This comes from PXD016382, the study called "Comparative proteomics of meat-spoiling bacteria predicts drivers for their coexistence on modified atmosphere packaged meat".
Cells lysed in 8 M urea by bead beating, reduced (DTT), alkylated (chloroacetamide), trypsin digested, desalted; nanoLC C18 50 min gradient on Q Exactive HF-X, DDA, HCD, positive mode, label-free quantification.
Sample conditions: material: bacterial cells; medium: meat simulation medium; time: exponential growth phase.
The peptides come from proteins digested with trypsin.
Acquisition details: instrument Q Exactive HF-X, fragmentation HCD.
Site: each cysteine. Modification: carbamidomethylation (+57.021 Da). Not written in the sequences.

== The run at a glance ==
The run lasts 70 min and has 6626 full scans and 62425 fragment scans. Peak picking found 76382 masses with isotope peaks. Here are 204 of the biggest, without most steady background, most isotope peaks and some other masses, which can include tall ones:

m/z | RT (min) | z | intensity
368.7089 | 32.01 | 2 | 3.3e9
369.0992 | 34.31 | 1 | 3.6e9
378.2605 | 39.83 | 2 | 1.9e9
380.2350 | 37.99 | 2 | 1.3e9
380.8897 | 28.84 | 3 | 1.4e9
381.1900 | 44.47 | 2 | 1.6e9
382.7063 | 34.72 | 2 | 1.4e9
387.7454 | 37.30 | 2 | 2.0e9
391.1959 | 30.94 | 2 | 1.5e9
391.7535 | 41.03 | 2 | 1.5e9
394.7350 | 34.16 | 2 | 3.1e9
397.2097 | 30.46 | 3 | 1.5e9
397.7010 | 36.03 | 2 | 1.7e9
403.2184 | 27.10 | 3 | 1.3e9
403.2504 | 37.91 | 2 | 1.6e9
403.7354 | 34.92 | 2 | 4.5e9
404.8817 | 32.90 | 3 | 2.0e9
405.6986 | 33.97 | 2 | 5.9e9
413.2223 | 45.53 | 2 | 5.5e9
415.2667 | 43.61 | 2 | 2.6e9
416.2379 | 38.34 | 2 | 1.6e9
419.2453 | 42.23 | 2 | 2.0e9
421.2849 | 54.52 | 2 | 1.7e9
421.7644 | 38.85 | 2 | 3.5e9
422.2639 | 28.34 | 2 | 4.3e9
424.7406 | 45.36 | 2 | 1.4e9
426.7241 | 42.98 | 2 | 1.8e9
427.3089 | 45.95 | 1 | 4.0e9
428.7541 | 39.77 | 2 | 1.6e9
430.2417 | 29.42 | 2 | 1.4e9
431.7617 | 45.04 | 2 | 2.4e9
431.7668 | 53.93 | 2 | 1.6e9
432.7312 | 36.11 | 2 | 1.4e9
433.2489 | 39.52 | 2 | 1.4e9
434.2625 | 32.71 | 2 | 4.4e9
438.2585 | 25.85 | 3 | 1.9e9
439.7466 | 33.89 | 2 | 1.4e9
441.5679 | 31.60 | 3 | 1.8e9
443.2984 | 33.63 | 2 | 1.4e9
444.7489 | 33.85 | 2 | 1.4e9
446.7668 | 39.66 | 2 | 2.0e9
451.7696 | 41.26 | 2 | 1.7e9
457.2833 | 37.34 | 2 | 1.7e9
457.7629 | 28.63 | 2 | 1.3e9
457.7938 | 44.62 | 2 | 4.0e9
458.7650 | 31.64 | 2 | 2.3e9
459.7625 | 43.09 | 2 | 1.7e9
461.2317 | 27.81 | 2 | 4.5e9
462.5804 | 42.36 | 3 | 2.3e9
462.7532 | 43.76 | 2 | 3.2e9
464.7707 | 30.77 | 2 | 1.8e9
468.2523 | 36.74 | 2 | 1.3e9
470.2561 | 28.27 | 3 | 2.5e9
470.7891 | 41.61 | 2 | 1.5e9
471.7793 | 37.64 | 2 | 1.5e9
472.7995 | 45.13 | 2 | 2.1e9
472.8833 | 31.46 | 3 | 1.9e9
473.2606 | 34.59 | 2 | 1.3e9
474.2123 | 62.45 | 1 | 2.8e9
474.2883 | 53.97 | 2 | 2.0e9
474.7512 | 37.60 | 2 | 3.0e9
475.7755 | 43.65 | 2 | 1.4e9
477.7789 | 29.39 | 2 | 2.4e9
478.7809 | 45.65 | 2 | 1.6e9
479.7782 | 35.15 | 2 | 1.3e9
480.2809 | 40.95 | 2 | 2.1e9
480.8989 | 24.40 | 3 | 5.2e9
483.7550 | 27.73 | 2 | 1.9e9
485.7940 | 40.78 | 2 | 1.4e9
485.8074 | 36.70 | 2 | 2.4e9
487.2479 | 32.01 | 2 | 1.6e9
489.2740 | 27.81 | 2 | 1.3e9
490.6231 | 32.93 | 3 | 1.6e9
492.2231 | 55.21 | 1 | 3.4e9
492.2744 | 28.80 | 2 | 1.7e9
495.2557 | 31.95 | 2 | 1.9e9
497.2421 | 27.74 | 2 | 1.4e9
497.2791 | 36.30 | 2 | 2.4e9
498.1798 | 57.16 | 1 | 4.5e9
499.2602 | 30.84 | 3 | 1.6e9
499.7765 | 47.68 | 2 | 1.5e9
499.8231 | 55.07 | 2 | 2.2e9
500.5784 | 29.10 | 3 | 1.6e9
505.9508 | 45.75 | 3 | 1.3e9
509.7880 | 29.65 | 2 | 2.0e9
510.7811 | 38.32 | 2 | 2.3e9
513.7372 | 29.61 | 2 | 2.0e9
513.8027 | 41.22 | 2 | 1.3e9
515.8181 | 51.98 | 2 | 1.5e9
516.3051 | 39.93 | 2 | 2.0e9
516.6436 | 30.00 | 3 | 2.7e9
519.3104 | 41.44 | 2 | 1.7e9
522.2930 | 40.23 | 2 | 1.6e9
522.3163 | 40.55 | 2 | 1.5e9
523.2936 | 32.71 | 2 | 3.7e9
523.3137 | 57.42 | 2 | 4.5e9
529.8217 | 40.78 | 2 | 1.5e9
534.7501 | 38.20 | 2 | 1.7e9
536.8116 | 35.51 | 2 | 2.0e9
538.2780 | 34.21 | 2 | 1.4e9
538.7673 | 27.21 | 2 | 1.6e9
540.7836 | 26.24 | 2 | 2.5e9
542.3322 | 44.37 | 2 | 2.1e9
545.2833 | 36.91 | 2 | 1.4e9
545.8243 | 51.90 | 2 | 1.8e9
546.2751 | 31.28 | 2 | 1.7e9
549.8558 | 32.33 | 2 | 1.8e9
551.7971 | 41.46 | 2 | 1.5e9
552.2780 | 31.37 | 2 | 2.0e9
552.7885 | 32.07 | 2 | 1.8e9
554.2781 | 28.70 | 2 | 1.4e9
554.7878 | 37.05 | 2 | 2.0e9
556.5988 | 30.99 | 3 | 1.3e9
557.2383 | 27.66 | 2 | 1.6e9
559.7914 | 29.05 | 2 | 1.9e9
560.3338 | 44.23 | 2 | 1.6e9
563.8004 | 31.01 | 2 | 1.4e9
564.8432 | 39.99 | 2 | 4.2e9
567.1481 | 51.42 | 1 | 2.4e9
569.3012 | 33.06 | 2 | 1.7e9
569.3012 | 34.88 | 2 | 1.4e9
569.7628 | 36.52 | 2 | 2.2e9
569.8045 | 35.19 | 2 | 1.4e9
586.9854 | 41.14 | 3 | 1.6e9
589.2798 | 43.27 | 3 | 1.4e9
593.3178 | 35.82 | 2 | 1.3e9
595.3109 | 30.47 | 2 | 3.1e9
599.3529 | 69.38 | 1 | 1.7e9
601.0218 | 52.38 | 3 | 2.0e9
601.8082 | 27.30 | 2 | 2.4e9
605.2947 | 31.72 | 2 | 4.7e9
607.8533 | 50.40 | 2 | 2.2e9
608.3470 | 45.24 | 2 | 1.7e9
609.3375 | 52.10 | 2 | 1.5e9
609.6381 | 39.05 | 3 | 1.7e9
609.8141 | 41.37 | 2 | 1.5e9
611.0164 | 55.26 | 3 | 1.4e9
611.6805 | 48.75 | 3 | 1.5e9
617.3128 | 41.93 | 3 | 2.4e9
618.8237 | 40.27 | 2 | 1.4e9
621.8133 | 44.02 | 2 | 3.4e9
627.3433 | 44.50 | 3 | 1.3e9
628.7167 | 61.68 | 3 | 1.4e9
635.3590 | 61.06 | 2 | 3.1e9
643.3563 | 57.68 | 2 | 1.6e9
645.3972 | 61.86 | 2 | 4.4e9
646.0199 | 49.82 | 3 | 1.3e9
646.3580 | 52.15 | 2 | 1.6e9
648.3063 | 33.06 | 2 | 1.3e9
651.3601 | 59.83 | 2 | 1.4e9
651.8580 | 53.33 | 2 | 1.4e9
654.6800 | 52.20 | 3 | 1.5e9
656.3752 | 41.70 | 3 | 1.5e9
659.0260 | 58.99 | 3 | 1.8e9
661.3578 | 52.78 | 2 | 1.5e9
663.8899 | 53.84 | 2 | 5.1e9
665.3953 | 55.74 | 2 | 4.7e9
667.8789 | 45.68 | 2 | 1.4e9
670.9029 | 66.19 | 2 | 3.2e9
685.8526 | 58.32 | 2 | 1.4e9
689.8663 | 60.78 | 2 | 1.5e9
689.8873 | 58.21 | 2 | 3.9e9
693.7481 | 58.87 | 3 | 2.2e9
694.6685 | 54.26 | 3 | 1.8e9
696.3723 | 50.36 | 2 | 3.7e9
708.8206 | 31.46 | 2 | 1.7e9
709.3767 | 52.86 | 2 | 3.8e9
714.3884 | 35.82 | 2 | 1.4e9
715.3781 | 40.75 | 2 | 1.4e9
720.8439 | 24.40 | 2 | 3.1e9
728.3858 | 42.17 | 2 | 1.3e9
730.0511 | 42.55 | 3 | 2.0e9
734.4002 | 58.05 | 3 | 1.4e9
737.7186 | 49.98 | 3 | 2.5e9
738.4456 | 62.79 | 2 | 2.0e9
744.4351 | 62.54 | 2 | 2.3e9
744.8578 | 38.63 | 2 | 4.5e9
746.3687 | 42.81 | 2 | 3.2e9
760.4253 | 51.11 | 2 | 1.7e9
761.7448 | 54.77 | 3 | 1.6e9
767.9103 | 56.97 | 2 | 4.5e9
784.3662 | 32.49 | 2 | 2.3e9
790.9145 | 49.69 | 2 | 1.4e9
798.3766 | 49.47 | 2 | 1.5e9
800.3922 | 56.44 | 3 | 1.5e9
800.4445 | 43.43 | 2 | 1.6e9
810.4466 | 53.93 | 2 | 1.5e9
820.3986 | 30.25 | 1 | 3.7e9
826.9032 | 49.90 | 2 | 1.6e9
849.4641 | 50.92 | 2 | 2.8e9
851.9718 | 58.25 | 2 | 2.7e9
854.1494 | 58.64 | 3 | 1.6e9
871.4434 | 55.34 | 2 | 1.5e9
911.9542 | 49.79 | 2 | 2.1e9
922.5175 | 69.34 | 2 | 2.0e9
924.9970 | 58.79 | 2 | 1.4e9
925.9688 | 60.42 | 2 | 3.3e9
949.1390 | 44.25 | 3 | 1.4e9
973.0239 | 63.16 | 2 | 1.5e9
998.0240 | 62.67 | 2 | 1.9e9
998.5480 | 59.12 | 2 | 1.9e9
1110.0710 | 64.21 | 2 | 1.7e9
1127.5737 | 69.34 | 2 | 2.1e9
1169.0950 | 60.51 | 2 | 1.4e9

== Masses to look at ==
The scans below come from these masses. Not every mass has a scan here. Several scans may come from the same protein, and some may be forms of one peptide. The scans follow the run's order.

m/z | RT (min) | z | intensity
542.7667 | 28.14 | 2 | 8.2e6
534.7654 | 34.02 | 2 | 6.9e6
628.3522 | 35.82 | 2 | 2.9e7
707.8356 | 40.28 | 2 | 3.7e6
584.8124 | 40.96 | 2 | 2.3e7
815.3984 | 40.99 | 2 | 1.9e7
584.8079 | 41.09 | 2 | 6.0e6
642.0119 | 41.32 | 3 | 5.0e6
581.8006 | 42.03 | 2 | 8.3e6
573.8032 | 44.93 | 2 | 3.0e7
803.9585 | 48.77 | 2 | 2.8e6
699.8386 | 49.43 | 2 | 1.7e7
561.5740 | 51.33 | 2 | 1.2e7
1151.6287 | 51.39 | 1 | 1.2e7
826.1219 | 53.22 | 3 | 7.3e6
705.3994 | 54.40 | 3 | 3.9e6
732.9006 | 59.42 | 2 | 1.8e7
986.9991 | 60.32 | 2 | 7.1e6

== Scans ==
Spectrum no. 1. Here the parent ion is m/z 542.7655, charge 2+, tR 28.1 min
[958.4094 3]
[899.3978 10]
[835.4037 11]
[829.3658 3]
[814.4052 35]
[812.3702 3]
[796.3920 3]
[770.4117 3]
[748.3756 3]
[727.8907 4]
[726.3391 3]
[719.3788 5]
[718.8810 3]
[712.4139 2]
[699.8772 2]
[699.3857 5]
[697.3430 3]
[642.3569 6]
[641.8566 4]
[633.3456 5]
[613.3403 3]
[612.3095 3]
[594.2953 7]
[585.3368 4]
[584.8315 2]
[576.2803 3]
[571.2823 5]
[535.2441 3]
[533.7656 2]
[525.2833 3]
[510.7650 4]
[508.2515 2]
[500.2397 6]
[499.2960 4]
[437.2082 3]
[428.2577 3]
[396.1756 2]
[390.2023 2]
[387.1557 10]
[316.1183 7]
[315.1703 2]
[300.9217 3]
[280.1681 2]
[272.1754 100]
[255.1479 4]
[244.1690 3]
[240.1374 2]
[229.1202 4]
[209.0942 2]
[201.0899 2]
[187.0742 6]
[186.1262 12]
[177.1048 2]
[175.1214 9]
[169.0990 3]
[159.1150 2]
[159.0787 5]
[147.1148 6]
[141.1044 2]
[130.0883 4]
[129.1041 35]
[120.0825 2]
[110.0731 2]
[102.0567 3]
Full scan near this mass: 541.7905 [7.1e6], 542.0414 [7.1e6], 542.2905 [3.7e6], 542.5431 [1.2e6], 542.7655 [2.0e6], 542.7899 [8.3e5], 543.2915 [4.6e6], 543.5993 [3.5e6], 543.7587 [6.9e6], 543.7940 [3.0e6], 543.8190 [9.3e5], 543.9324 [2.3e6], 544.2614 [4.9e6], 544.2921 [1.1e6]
Potential peptides:
1. GKSDFEVM(ox)R: probable
From: Glutamate dehydrogenase (gdhA, A0AAW9K6Q1)
Fragment ions: Imm-E = 102.0567; Imm-F = 120.0825; b(2)-17 = 169.0990; y(1) = 175.1214; b(2) = 186.1262; b(3)-18 = 255.1479; parent-64(2+) = 510.7650; parent-18(2+) = 533.7656; y(5)-64 = 633.3456; y(5) = 697.3430; y(6)-64 = 748.3756; y(6) = 812.3702; y(7)-64 = 835.4037; y(7) = 899.3978
Probable second peptide in the scan: DAEALAKDPR/2 at m/z 543.29, with b(2) = 187.0742; y(2) = 272.1754; b(3) = 316.1183; b(4) = 387.1557; b(5) = 500.2397; b(6) = 571.2823; b(8) = 814.4052

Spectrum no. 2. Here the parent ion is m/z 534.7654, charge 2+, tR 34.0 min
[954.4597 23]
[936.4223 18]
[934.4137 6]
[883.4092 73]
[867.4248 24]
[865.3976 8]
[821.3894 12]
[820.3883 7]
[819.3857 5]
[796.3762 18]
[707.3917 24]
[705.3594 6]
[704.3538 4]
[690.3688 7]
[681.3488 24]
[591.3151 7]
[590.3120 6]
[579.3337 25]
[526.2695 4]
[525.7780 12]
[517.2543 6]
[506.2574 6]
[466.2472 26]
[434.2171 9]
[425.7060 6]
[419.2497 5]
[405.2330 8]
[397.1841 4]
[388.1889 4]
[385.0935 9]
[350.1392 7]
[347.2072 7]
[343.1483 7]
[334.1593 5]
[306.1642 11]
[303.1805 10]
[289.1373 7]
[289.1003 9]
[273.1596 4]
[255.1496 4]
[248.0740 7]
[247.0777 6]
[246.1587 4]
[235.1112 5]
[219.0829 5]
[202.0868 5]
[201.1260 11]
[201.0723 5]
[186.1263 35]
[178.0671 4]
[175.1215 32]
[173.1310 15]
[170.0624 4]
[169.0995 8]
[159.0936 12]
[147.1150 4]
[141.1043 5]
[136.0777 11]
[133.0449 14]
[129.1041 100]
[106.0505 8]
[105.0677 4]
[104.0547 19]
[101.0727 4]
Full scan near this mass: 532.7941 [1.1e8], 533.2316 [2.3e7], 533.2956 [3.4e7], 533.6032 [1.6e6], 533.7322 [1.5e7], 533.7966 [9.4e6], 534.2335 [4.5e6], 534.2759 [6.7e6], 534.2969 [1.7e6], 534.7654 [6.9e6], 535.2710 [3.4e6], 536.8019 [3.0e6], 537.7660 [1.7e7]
Compared with scan 1, this peptide measures about 16.00 Da lighter. Recurring here: scan 1's b(2) and y(1). Shifted by that mass: scan 1's y(5) to 681.3488, y(6) to 796.3762, y(7) to 883.4092.
Potential peptides:
1. GKSDFEVMR: probable
From: Glutamate dehydrogenase (gdhA, A0AAW9K6Q1)
Fragment ions: Imm-M = 104.0547; b(2)-17 = 169.0995; y(1) = 175.1215; b(2) = 186.1263; b(3)-18 = 255.1496; b(3) = 273.1596; y(2)-17 = 289.1373; y(2) = 306.1642; internal SDF = 350.1392; b(4) = 388.1889; y(3) = 405.2330; y(8)(2+) = 506.2574; y(5) = 681.3488; y(6) = 796.3762; y(7)-18 = 865.3976; y(7) = 883.4092
Probable second peptide in the scan: MDDNGWTAR/2 at m/z 533.23, with y(2) = 246.1587; b(2) = 247.0777; y(3) = 347.2072; y(5) = 590.3120; y(6) = 704.3538; y(7) = 819.3857; y(8) = 934.4137

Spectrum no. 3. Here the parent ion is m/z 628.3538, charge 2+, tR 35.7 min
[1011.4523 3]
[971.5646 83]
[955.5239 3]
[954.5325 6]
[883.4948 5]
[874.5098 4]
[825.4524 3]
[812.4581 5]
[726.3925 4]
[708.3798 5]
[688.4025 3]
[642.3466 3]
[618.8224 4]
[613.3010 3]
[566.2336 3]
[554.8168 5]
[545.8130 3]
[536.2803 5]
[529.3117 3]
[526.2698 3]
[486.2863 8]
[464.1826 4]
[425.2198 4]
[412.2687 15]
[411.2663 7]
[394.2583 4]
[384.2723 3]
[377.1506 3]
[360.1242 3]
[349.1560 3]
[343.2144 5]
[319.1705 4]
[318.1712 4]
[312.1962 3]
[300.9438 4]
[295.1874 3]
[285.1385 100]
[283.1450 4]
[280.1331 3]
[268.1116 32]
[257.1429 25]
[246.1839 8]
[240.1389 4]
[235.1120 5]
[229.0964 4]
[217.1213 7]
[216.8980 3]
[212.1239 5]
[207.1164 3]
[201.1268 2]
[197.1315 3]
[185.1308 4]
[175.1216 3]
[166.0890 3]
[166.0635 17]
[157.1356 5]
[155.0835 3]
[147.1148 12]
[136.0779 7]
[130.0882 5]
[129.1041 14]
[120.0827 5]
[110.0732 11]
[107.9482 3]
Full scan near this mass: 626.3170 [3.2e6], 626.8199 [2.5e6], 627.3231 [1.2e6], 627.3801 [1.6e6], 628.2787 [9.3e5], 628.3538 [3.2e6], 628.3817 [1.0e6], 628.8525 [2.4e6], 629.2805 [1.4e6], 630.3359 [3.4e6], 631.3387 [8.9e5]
Potential peptides:
1. FHPSVNQSIVK: secure
From: Glutamate dehydrogenase (gdhA, A0AAW9K6Q1)
Fragment ions: Imm-H = 110.0732; Imm-F = 120.0827; y(1)-18 = 129.1041; y(1)-17 = 130.0882; y(1) = 147.1148; internal SI = 201.1268; y(2) = 246.1839; a(2) = 257.1429; b(2) = 285.1385; y(9)(2+) = 486.2863; internal PSVNQ = 526.2698; y(10)-18(2+) = 545.8130; y(10)(2+) = 554.8168; internal PSVNQS = 613.3010; y(6) = 688.4025; y(8) = 874.5098; y(9)-17 = 954.5325; y(9) = 971.5646

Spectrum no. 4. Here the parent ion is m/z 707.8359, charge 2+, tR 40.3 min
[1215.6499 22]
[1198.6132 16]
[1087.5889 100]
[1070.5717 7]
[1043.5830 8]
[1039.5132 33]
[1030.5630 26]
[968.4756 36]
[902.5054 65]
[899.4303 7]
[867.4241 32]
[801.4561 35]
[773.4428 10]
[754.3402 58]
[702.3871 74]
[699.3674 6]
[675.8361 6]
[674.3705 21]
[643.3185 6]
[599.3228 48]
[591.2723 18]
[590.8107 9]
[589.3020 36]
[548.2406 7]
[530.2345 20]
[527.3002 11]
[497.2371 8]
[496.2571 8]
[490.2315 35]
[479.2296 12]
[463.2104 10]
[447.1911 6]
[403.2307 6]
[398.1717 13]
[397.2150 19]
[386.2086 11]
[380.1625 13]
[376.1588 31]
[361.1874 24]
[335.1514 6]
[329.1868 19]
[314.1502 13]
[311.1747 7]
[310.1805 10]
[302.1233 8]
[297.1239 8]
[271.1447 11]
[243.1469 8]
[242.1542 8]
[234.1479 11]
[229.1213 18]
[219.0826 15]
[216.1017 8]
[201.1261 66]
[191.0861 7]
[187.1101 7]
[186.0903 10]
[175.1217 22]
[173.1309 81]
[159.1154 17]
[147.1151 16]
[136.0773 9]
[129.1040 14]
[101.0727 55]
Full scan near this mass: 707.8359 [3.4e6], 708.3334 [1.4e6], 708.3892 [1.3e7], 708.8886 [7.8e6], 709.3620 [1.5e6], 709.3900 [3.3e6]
Potential peptides:
1. DIM(ox)ATIYQQCR: secure
From: Glutamate dehydrogenase (gdhA, A0AAW9K6Q1)
Fragment ions: Imm-Q = 101.0727; Imm-Y = 136.0773; y(1) = 175.1217; a(2) = 201.1261; b(2) = 229.1213; y(2) = 335.1514; b(3) = 376.1588; b(4) = 447.1911; y(3) = 463.2104; b(5)-18 = 530.2345; b(5) = 548.2406; y(4) = 591.2723; b(6)-18 = 643.3185; parent-64(2+) = 675.8361; y(5) = 754.3402; y(6) = 867.4241; y(7) = 968.4756; y(8) = 1039.5132

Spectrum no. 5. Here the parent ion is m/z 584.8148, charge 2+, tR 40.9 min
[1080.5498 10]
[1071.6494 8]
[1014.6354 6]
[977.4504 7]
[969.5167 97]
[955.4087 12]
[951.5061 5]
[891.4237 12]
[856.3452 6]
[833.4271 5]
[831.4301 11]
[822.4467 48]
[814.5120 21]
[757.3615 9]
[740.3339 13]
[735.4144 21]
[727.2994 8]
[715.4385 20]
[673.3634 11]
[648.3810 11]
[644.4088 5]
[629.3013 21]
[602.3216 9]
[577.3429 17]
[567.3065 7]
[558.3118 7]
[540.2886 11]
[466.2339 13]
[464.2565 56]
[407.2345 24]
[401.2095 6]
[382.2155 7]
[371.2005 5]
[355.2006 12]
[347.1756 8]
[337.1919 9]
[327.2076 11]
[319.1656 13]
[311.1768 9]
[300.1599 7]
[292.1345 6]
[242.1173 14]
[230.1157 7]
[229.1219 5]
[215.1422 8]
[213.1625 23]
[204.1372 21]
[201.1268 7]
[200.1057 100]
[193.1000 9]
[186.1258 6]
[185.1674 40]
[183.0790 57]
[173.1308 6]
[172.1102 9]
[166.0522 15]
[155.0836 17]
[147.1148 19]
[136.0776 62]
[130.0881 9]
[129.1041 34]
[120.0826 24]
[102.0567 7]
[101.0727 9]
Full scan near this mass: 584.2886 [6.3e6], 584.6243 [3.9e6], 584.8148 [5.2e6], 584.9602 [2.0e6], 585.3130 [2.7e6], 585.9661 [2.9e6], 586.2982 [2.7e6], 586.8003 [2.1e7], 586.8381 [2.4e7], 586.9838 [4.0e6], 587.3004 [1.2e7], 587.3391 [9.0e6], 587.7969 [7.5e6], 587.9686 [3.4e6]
Potential peptides:
1. AQFSSAIGPYK: probable
From: Glutamate dehydrogenase (gdhA, A0AAW9K6Q1)
Fragment ions: Imm-Q = 101.0727; Imm-F = 120.0826; y(1)-18 = 129.1041; y(1)-17 = 130.0881; Imm-Y = 136.0776; y(1) = 147.1148; internal GP = 155.0836; a(2) = 172.1102; b(2)-17 = 183.0790; b(2) = 200.1057; b(3) = 347.1756; y(3) = 407.2345; y(4) = 464.2565; y(10)-18(2+) = 540.2886; y(5) = 577.3429; y(6) = 648.3810; y(7) = 735.4144; y(8) = 822.4467; y(9)-18 = 951.5061; y(9) = 969.5167; y(10)-17 = 1080.5498
Probable second peptide in the scan: KSGISEATGYQYFDGK/3 at m/z 584.29, with y(2) = 204.1372; y(3) = 319.1656; y(4) = 466.2339; b(6) = 602.3216; y(5) = 629.3013; b(7) = 673.3634; y(6) = 757.3615; b(9) = 831.4301; y(8) = 977.4504

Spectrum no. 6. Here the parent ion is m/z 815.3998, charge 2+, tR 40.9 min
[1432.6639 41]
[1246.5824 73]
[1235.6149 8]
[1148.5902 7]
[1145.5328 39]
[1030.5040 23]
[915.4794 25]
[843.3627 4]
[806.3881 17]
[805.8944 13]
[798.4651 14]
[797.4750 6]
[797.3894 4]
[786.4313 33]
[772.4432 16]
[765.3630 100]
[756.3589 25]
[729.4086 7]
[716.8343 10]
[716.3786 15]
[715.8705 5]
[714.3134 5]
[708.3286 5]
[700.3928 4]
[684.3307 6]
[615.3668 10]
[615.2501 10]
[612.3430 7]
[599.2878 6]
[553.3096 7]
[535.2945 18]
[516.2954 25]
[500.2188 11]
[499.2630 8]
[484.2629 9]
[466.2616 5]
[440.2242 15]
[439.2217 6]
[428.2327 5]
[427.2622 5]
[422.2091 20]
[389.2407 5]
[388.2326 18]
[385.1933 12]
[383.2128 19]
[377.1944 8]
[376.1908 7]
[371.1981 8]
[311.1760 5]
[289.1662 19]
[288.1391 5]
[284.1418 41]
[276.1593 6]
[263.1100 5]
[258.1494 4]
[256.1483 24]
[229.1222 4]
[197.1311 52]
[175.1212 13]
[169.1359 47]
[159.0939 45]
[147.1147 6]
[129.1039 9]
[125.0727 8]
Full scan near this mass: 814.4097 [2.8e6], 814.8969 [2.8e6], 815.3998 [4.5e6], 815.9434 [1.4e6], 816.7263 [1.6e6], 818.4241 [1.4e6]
Potential peptides:
1. VPWTDDEGNVQVNR isolated at M+1: secure
From: Glutamate dehydrogenase (gdhA, A0AAW9K6Q1)
Fragment ions: Imm-W = 159.0939; a(2) = 169.1359; y(1) = 175.1212; b(2) = 197.1311; internal PW-28 = 256.1483; internal PW = 284.1418; internal WT = 288.1391; y(2) = 289.1662; b(3) = 383.2128; internal PWT = 385.1933; y(3) = 388.2326; b(4) = 484.2629; internal PWTD = 500.2188; y(4) = 516.2954; b(5) = 599.2878; internal PWTDD = 615.2501; y(5) = 615.3668; y(12)-17(2+) = 708.3286; b(6) = 714.3134; y(12)(2+) = 716.8343; y(6) = 729.4086; y(13)-18(2+) = 756.3589; y(13)(2+) = 765.3630; y(7) = 786.4313; parent-18(2+) = 805.8944; parent-17(2+) = 806.3881; b(7) = 843.3627; y(8) = 915.4794; y(9) = 1030.5040; y(10) = 1145.5328; y(11) = 1246.5824; y(12) = 1432.6639

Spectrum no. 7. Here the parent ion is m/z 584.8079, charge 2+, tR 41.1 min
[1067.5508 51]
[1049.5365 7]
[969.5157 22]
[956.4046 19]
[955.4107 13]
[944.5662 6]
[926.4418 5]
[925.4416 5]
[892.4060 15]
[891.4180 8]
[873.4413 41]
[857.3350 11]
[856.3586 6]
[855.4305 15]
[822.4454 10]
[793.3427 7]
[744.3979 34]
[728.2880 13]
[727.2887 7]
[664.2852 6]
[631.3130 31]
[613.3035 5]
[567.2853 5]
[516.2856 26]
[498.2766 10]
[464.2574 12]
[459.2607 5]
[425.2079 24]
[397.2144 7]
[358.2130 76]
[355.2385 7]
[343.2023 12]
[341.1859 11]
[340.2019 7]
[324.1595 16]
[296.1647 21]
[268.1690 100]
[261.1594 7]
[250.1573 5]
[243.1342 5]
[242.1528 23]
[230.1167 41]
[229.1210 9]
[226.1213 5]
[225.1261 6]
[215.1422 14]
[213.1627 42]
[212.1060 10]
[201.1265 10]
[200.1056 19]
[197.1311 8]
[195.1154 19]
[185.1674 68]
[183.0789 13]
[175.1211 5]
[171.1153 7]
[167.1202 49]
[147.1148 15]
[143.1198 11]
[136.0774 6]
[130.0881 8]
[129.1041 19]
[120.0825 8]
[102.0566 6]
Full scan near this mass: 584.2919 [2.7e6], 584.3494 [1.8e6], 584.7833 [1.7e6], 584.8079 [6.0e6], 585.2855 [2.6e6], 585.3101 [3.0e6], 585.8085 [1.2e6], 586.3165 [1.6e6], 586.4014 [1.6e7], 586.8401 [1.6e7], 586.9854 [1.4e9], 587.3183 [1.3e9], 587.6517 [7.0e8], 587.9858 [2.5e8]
The same precursor as scan 5 and at about the same time. The peaks in common include that scan's b(2), y(1), y(4), y(8) and y(9).
Potential peptides:
1. AQFSSAIGPYK: probable
From: Glutamate dehydrogenase (gdhA, A0AAW9K6Q1)
Fragment ions: Imm-F = 120.0825; y(1)-18 = 129.1041; y(1)-17 = 130.0881; Imm-Y = 136.0774; y(1) = 147.1148; b(2)-17 = 183.0789; b(2) = 200.1056; y(4) = 464.2574; y(8) = 822.4454; y(9) = 969.5157

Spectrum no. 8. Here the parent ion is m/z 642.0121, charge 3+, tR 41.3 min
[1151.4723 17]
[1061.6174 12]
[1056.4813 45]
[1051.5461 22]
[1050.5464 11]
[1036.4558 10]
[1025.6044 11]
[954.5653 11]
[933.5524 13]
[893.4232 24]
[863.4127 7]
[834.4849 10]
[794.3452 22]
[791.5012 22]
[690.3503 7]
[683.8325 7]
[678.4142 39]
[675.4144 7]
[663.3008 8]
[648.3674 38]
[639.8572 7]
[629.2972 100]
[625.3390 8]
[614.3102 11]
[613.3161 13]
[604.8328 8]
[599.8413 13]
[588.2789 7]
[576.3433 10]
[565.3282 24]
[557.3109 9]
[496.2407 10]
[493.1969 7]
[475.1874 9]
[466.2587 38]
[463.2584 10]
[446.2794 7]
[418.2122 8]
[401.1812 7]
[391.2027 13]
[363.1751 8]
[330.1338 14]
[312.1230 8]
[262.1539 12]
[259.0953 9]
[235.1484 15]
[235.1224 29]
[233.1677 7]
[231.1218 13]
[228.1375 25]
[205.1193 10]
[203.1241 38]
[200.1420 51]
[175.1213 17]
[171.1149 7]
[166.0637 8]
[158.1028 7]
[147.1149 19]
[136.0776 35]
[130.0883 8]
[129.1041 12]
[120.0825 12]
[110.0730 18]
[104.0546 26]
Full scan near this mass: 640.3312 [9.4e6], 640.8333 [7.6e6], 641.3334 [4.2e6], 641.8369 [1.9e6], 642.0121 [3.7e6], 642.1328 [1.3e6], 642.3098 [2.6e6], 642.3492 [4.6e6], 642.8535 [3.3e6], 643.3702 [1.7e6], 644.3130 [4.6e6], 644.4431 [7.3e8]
Potential peptides:
1. VEERDPHQVEFLQAVK: probable
From: Glutamate dehydrogenase (gdhA, A0AAW9K6Q1)
Fragment ions: Imm-H = 110.0730; Imm-F = 120.0825; y(1)-18 = 129.1041; y(1)-17 = 130.0883; y(1) = 147.1149; internal ERD = 401.1812; b(8)(2+) = 496.2407; y(10)(2+) = 599.8413; b(5) = 629.2972; y(11)-17(2+) = 639.8572; y(11)(2+) = 648.3674; b(11)(2+) = 683.8325; y(7) = 834.4849; b(7) = 863.4127; y(8) = 933.5524; y(9) = 1061.6174
Probable second peptide in the scan: EEAYILVGPHR/2 at m/z 642.35, with y(1) = 175.1213; b(2) = 259.0953; b(3) = 330.1338; y(4) = 466.2587; b(4) = 493.1969; y(5) = 565.3282; y(6) = 678.4142; y(7) = 791.5012; y(8) = 954.5653; y(9) = 1025.6044

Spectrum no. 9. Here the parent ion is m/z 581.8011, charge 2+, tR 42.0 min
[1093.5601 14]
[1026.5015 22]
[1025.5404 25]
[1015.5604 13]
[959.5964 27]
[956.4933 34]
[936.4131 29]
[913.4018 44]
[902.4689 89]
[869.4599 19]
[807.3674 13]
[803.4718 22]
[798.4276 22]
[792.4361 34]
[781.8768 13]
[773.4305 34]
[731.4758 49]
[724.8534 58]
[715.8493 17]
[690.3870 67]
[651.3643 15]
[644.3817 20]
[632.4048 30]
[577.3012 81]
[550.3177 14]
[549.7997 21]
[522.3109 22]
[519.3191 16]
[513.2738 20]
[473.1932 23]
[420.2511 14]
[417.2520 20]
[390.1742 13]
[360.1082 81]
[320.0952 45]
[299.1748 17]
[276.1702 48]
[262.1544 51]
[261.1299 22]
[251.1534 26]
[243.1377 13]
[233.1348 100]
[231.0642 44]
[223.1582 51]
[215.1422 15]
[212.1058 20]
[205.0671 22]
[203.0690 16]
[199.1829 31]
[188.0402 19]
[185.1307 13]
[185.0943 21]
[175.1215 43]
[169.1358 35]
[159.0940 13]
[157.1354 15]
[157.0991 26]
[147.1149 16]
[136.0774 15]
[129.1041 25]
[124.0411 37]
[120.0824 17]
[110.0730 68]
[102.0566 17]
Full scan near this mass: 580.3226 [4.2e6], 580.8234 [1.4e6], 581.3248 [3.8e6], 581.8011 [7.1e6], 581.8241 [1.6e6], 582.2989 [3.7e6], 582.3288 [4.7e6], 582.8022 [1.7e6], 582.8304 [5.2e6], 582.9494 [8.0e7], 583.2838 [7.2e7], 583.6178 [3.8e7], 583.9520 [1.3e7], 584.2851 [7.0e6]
Potential peptides:
1. M(ox)IEENILER: secure
From: Glutamate dehydrogenase (gdhA, A0AAW9K6Q1)
Fragment ions: Imm-E = 102.0566; y(1) = 175.1215; a(2) = 233.1348; b(2) = 261.1299; b(3) = 390.1742; y(3) = 417.2520; parent-64(2+) = 549.7997; y(5) = 644.3817; y(6) = 773.4305; y(7) = 902.4689; y(8) = 1015.5604
Probable second peptide in the scan: GM(ox)DIVIVTTAK/2 at m/z 582.33, with y(1) = 147.1149; b(2) = 205.0671; b(3) = 320.0952; y(4) = 420.2511; y(5) = 519.3191; y(6) = 632.4048; y(7) = 731.4758; y(9) = 959.5964

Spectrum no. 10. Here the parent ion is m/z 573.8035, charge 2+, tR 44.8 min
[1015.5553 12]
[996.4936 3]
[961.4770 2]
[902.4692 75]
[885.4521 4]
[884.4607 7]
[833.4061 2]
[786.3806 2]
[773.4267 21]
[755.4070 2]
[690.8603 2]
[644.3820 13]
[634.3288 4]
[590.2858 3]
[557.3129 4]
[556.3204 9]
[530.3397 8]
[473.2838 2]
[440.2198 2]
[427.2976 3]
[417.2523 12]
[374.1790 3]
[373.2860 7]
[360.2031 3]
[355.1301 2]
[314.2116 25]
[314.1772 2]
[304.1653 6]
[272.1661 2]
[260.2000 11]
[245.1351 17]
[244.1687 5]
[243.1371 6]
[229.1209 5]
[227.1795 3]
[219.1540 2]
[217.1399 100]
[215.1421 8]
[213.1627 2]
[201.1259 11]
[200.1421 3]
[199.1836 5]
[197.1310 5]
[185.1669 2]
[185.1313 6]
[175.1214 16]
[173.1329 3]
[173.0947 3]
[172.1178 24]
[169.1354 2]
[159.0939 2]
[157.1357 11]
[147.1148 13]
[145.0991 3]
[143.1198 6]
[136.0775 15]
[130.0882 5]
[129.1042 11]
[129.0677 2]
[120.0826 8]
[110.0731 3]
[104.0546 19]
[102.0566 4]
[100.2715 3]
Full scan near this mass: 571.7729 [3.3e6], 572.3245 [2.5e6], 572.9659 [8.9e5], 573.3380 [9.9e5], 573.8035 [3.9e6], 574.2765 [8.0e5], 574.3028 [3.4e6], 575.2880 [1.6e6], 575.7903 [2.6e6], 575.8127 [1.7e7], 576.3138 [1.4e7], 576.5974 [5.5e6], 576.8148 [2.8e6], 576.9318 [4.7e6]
Relative to scan 9, the neutral mass is about 16.00 Da lighter. Recurring here: scan 9's y(1), y(3), y(5), y(6), y(7) and y(8). Moved by the same mass: scan 9's b(2) to 245.1351, b(3) to 374.1790.
Potential peptides:
1. MIEENILER: secure
From: Glutamate dehydrogenase (gdhA, A0AAW9K6Q1)
Fragment ions: Imm-E = 102.0566; Imm-M = 104.0546; y(1) = 175.1214; internal IL-28 = 199.1836; internal IE-28 = 215.1421; a(2) = 217.1399; internal IL = 227.1795; internal IE = 243.1371; b(2) = 245.1351; y(2) = 304.1653; y(5)-17(2+) = 314.1772; b(3) = 374.1790; y(3) = 417.2523; y(4) = 530.3397; y(5) = 644.3820; y(6) = 773.4267; y(7)-18 = 884.4607; y(7) = 902.4692; y(8) = 1015.5553

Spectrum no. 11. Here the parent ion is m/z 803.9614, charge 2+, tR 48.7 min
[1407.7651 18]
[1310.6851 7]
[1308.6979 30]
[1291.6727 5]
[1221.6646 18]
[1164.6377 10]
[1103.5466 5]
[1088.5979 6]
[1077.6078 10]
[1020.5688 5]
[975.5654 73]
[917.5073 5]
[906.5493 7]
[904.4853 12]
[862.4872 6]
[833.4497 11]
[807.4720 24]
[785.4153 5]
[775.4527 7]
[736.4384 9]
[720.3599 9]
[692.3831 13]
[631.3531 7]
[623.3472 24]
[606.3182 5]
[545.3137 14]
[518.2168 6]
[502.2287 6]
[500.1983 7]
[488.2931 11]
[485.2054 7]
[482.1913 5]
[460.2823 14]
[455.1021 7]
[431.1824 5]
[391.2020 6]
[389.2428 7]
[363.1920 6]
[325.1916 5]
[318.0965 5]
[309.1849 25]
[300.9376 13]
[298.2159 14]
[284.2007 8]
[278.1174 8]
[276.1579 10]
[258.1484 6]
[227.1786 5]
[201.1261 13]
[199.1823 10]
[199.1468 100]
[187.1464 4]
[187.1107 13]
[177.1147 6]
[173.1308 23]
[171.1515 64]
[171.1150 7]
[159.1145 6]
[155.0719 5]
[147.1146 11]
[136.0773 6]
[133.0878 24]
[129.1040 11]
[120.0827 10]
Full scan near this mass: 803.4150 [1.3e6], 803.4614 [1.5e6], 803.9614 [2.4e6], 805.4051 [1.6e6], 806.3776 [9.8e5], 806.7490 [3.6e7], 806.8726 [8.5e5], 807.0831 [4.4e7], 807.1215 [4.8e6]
Potential peptides:
1. VVVSGSGNVAIYAIEK isolated at M+1: secure
From: Glutamate dehydrogenase (gdhA, A0AAW9K6Q1)
Fragment ions: y(1)-18 = 129.1040; Imm-Y = 136.0773; y(1) = 147.1146; internal VS-28 = 159.1145; internal VA = 171.1150; a(2) = 171.1515; internal VS = 187.1107; b(2) = 199.1468; y(2)-18 = 258.1484; y(2) = 276.1579; internal VAI = 284.2007; b(3) = 298.2159; y(3) = 389.2428; y(4) = 460.2823; y(5)-17 = 606.3182; y(5) = 623.3472; y(6) = 736.4384; y(7) = 807.4720; y(8) = 906.5493; y(10) = 1077.6078; y(11) = 1164.6377; y(12) = 1221.6646; y(13)-17 = 1291.6727; y(13) = 1308.6979; y(14) = 1407.7651

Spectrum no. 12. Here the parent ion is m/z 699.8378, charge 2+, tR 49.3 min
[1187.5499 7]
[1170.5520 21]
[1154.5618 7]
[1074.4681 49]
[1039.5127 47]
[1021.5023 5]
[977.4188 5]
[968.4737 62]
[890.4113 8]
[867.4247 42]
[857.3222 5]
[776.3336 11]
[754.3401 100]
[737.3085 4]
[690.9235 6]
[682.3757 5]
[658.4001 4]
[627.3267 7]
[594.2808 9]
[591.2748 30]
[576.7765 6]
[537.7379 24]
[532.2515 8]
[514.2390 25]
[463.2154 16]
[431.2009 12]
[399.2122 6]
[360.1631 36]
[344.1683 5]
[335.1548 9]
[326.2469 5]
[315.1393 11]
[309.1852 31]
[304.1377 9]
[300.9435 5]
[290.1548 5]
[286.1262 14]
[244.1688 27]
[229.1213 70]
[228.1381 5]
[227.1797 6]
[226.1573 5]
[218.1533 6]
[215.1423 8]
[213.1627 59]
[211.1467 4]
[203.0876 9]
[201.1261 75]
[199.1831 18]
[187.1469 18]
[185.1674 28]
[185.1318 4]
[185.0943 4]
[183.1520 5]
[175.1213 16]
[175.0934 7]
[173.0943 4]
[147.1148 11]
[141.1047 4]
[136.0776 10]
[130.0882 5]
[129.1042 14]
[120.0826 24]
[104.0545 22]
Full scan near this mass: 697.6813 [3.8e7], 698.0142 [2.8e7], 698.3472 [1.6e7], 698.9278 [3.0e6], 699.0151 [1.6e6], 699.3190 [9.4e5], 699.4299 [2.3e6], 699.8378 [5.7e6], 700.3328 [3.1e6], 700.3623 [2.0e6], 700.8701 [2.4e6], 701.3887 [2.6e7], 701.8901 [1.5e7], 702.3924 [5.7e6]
Relative to scan 4, the neutral mass is about 16.00 Da lighter. The peaks in common include that scan's y(1), y(2), y(3), y(4), y(5), y(6), y(7) and y(8). Moved by the same mass: that scan's b(3) to 360.1631, b(4) to 431.2009, b(5) to 532.2515.
Potential peptides:
1. DIMATIYQQCR: secure
From: Glutamate dehydrogenase (gdhA, A0AAW9K6Q1)
Fragment ions: Imm-M = 104.0545; Imm-Y = 136.0776; internal AT = 173.0943; internal MA-28 = 175.0934; y(1) = 175.1213; internal TI-28 = 187.1469; a(2) = 201.1261; internal MA = 203.0876; internal TI = 215.1423; b(2) = 229.1213; internal MAT-18 = 286.1262; internal MAT = 304.1377; y(2) = 335.1548; b(3) = 360.1631; b(4) = 431.2009; y(3) = 463.2154; b(5)-18 = 514.2390; b(5) = 532.2515; y(9)-18(2+) = 576.7765; y(4) = 591.2748; b(6)-18 = 627.3267; y(5)-17 = 737.3085; y(5) = 754.3401; y(6) = 867.4247; y(7) = 968.4737; y(8)-18 = 1021.5023; y(8) = 1039.5127; y(9) = 1170.5520

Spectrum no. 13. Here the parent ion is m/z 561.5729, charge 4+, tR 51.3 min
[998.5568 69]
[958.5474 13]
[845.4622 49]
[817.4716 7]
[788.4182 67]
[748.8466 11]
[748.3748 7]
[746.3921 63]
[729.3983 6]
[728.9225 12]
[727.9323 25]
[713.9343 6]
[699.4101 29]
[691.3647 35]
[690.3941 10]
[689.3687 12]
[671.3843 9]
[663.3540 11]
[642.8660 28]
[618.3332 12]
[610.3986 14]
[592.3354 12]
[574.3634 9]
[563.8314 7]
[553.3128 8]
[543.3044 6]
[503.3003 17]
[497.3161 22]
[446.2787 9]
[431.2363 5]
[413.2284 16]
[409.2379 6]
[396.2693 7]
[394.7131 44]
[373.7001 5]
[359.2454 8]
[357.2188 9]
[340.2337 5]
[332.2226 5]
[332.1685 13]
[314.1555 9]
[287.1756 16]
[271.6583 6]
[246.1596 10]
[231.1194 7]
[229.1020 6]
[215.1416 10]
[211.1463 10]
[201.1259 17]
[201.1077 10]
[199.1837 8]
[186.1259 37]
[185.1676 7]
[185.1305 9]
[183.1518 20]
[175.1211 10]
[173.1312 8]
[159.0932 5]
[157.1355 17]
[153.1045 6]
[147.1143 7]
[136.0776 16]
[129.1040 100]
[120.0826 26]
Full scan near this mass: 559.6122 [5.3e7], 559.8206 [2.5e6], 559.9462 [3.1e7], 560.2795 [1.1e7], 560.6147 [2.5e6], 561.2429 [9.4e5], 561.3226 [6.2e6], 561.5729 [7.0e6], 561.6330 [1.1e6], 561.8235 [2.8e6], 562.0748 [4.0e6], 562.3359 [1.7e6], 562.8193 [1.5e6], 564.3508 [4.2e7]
Potential peptides:
1. KLN(deam)GFGAGVLTGKPIPMGGSLAR isolated at M+1: probable
From: Glutamate dehydrogenase (gdhA, A0AAW9K6Q1)
Fragment ions: Imm-F = 120.0826; internal LA-28 = 157.1355; internal SL-28 = 173.1312; y(1) = 175.1211; internal PI-28 = 183.1518; internal LA = 185.1305; internal GK = 186.1259; internal PM-28 = 201.1077; internal SL = 201.1259; internal PI = 211.1463; internal LT = 215.1416; internal PM = 229.1020; y(2) = 246.1596; y(6)-18(2+) = 271.6583; internal TGK = 287.1756; b(3) = 357.2188; y(3) = 359.2454; b(8)(2+) = 373.7001; y(8)(2+) = 394.7131; y(4) = 446.2787; y(5) = 503.3003; b(5)-18 = 543.3044; y(11)(2+) = 563.8314; b(6) = 618.3332; y(13)(2+) = 642.8660; b(14)(2+) = 671.3843; b(7) = 689.3687; y(7) = 691.3647; y(14)(2+) = 699.4101; b(15)(2+) = 727.9323; b(8) = 746.3921; y(8) = 788.4182; a(9) = 817.4716; b(9) = 845.4622; b(10) = 958.5474; y(10) = 998.5568

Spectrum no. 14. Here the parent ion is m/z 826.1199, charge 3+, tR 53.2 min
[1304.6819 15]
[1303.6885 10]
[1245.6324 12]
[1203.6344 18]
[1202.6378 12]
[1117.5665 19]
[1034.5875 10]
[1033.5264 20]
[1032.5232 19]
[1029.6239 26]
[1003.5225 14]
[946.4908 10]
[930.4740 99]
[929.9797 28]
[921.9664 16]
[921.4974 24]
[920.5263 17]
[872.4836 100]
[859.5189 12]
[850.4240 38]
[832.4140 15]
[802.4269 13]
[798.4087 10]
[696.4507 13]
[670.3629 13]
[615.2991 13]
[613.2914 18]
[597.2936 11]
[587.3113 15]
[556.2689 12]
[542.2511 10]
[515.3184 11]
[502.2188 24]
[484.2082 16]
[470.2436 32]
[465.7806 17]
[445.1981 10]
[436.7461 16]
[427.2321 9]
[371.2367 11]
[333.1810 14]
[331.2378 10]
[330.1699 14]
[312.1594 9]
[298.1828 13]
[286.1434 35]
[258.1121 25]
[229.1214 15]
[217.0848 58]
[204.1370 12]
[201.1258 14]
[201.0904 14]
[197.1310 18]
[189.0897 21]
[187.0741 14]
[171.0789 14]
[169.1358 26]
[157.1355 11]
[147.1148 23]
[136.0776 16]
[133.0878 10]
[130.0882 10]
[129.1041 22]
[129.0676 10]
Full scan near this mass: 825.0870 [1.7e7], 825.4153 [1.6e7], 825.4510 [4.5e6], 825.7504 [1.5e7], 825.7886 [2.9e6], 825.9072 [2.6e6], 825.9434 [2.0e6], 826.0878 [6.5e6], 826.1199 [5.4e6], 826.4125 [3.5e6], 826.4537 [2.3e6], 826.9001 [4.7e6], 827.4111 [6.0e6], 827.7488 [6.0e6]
Potential peptides:
1. KLVAQGVYAVAEGANMPSDLEAIK isolated at M+2: probable
From: Glutamate dehydrogenase (gdhA, A0AAW9K6Q1)
Fragment ions: y(1)-18 = 129.1041; y(1)-17 = 130.0882; Imm-Y = 136.0776; y(1) = 147.1148; internal AEG = 258.1121; y(3) = 331.2378; y(8)(2+) = 436.7461; internal SDLE = 445.1981; b(9)(2+) = 465.7806; b(10)(2+) = 515.3184; internal PSDLE = 542.2511; internal PSDLEA = 613.2914; b(7) = 696.4507; b(8) = 859.5189; y(8) = 872.4836; y(18)-18(2+) = 930.4740; y(9) = 1003.5225; b(10) = 1029.6239; y(10) = 1117.5665; y(12) = 1245.6324

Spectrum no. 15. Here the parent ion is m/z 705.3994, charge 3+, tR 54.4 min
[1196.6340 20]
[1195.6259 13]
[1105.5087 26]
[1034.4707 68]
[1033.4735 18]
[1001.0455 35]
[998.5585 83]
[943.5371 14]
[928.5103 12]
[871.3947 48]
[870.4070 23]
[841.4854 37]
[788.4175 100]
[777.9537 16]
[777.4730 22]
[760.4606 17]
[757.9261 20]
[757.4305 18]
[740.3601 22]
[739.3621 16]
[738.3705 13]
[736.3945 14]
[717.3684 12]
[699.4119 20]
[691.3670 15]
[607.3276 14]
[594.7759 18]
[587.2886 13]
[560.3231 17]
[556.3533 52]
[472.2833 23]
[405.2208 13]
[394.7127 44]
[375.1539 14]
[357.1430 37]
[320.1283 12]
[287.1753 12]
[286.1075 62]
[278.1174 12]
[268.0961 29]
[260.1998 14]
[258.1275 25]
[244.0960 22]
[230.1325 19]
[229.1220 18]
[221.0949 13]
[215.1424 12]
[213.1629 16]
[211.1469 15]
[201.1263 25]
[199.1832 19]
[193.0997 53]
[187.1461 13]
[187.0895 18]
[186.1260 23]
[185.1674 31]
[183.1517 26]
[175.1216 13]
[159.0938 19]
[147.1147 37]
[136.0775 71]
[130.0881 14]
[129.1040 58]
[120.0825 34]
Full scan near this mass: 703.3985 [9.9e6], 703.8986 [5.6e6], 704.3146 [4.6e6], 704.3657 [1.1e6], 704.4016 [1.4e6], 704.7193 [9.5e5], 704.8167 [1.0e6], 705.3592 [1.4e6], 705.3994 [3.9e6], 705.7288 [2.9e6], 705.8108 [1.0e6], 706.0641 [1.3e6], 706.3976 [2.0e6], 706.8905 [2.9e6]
Potential peptides:
1. LN(deam)GFGAGVLTGKPIPMGGSLAR: probable
From: Glutamate dehydrogenase (gdhA, A0AAW9K6Q1)
Fragment ions: Imm-F = 120.0825; y(1) = 175.1216; a(2) = 201.1263; b(2) = 229.1220; internal TGK = 287.1753; internal N(deam)GF = 320.1283; y(8)(2+) = 394.7127; y(6) = 560.3231; y(7) = 691.3670; y(14)(2+) = 699.4119; b(8) = 717.3684; y(8) = 788.4175; y(18)(2+) = 841.4854; y(20)(2+) = 943.5371; y(10) = 998.5585; y(21)(2+) = 1001.0455; b(13)-17 = 1196.6340

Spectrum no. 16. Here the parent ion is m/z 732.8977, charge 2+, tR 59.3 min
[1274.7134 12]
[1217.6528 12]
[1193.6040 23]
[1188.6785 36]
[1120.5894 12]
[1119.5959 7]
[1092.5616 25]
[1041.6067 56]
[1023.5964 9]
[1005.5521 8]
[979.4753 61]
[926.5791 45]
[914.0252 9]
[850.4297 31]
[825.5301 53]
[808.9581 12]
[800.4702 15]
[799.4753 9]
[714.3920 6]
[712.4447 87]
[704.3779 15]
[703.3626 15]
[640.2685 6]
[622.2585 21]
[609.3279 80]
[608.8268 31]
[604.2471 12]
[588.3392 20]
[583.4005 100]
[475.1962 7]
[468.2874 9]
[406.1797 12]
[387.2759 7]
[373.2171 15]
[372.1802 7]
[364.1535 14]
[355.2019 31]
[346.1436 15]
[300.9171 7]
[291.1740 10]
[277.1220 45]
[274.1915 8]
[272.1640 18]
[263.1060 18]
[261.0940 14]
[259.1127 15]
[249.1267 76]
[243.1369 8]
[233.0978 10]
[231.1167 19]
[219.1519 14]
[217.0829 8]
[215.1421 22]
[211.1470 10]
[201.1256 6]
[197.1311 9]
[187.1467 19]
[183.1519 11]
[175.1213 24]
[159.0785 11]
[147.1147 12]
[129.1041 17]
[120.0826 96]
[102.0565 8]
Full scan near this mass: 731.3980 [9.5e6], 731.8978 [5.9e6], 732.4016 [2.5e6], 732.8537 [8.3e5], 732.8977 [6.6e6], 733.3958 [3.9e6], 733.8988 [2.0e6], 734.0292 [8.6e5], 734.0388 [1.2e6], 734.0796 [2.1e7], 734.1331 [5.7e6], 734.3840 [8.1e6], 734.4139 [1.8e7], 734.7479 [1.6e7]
Potential peptides:
1. EFFDTIEPVLVR: secure
From: Glutamate dehydrogenase (gdhA, A0AAW9K6Q1)
Fragment ions: a(1) = 102.0565; Imm-F = 120.0826; y(1) = 175.1213; internal TI-28 = 187.1467; internal PV = 197.1311; internal TI = 215.1421; internal DT = 217.0829; internal IE = 243.1369; a(2) = 249.1267; b(2)-18 = 259.1127; internal FD = 263.1060; y(2) = 274.1915; b(2) = 277.1220; internal FDT-18 = 346.1436; internal FDT = 364.1535; y(3) = 387.2759; b(3)-18 = 406.1797; y(5) = 583.4005; b(5)-18 = 622.2585; b(5) = 640.2685; y(6) = 712.4447; y(7) = 825.5301; y(8) = 926.5791; y(9)-18 = 1023.5964; y(9) = 1041.6067; y(10) = 1188.6785
Probable second peptide in the scan: TGLTIEFDGGIWR/2 at m/z 732.89, with b(2) = 159.0785; b(3) = 272.1640; y(6) = 703.3626; y(7) = 850.4297; y(8) = 979.4753; y(9) = 1092.5616; y(10) = 1193.6040

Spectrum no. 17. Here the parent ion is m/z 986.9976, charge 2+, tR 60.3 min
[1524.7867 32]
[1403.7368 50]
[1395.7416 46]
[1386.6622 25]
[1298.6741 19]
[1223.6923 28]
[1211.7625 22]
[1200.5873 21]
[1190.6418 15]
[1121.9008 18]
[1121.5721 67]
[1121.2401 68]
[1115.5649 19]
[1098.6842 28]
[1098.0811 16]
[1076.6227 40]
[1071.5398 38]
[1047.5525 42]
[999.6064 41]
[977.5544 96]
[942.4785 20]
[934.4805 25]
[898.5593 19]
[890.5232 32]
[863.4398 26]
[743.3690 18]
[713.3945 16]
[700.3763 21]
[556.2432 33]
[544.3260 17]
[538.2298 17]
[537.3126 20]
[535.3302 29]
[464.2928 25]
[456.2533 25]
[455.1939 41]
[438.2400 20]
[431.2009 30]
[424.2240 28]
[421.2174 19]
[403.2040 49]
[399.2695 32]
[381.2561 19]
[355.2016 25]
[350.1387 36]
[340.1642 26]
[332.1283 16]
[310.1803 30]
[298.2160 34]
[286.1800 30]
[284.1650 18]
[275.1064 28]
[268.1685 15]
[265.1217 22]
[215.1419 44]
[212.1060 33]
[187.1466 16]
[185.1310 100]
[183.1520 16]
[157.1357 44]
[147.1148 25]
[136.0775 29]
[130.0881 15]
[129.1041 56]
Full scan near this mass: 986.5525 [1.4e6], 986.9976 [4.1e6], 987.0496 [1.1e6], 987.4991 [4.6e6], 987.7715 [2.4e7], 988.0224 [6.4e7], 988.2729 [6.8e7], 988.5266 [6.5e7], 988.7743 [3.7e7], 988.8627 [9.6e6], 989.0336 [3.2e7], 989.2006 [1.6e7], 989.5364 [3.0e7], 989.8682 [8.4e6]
Potential peptides:
1. EYGVEGDFVSGANIAGFLK: secure
From: Glutamate dehydrogenase (gdhA, A0AAW9K6Q1)
Fragment ions: y(1)-18 = 129.1041; y(1)-17 = 130.0881; Imm-Y = 136.0775; y(1) = 147.1148; a(2) = 265.1217; b(2)-18 = 275.1064; b(3)-18 = 332.1283; b(3) = 350.1387; b(4)-18 = 431.2009; y(4) = 464.2928; y(5) = 535.3302; y(9) = 890.5232; y(10) = 977.5544; y(11) = 1076.6227; y(12) = 1223.6923; y(14) = 1395.7416; y(15) = 1524.7867

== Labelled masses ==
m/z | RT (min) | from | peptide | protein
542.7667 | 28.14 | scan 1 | GKSDFEVM(ox)R | gdhA
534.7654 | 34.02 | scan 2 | GKSDFEVMR | gdhA
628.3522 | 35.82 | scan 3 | FHPSVNQSIVK | gdhA
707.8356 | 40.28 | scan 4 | DIM(ox)ATIYQQCR | gdhA
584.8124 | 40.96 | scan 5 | AQFSSAIGPYK | gdhA
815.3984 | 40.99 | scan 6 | VPWTDDEGNVQVNR isolated at M+1 | gdhA
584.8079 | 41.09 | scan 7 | AQFSSAIGPYK | gdhA
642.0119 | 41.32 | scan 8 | VEERDPHQVEFLQAVK | gdhA
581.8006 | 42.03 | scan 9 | M(ox)IEENILER | gdhA
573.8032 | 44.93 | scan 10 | MIEENILER | gdhA
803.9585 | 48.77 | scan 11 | VVVSGSGNVAIYAIEK isolated at M+1 | gdhA
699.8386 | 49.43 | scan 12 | DIMATIYQQCR | gdhA
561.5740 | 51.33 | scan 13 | KLN(deam)GFGAGVLTGKPIPMGGSLAR isolated at M+1 | gdhA
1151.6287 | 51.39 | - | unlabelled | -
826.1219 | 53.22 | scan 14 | KLVAQGVYAVAEGANMPSDLEAIK isolated at M+2 | gdhA
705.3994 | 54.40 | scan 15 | LN(deam)GFGAGVLTGKPIPMGGSLAR | gdhA
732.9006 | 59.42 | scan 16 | EFFDTIEPVLVR | gdhA
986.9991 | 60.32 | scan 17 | EYGVEGDFVSGANIAGFLK | gdhA

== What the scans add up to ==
- Scans 1, 2, 3, 4, 5, 6, 7, 8, 9, 10, 11, 12, 13, 14, 15, 16 and 17: 13 peptides of Glutamate dehydrogenase (gdhA, A0AAW9K6Q1). These scans cover residues 15-42, 46-54, 66-79, 83-93, 98-108, 138-146, 186-208, 236-251, 334-357, 404-414 and 419-437 of its 448 residues.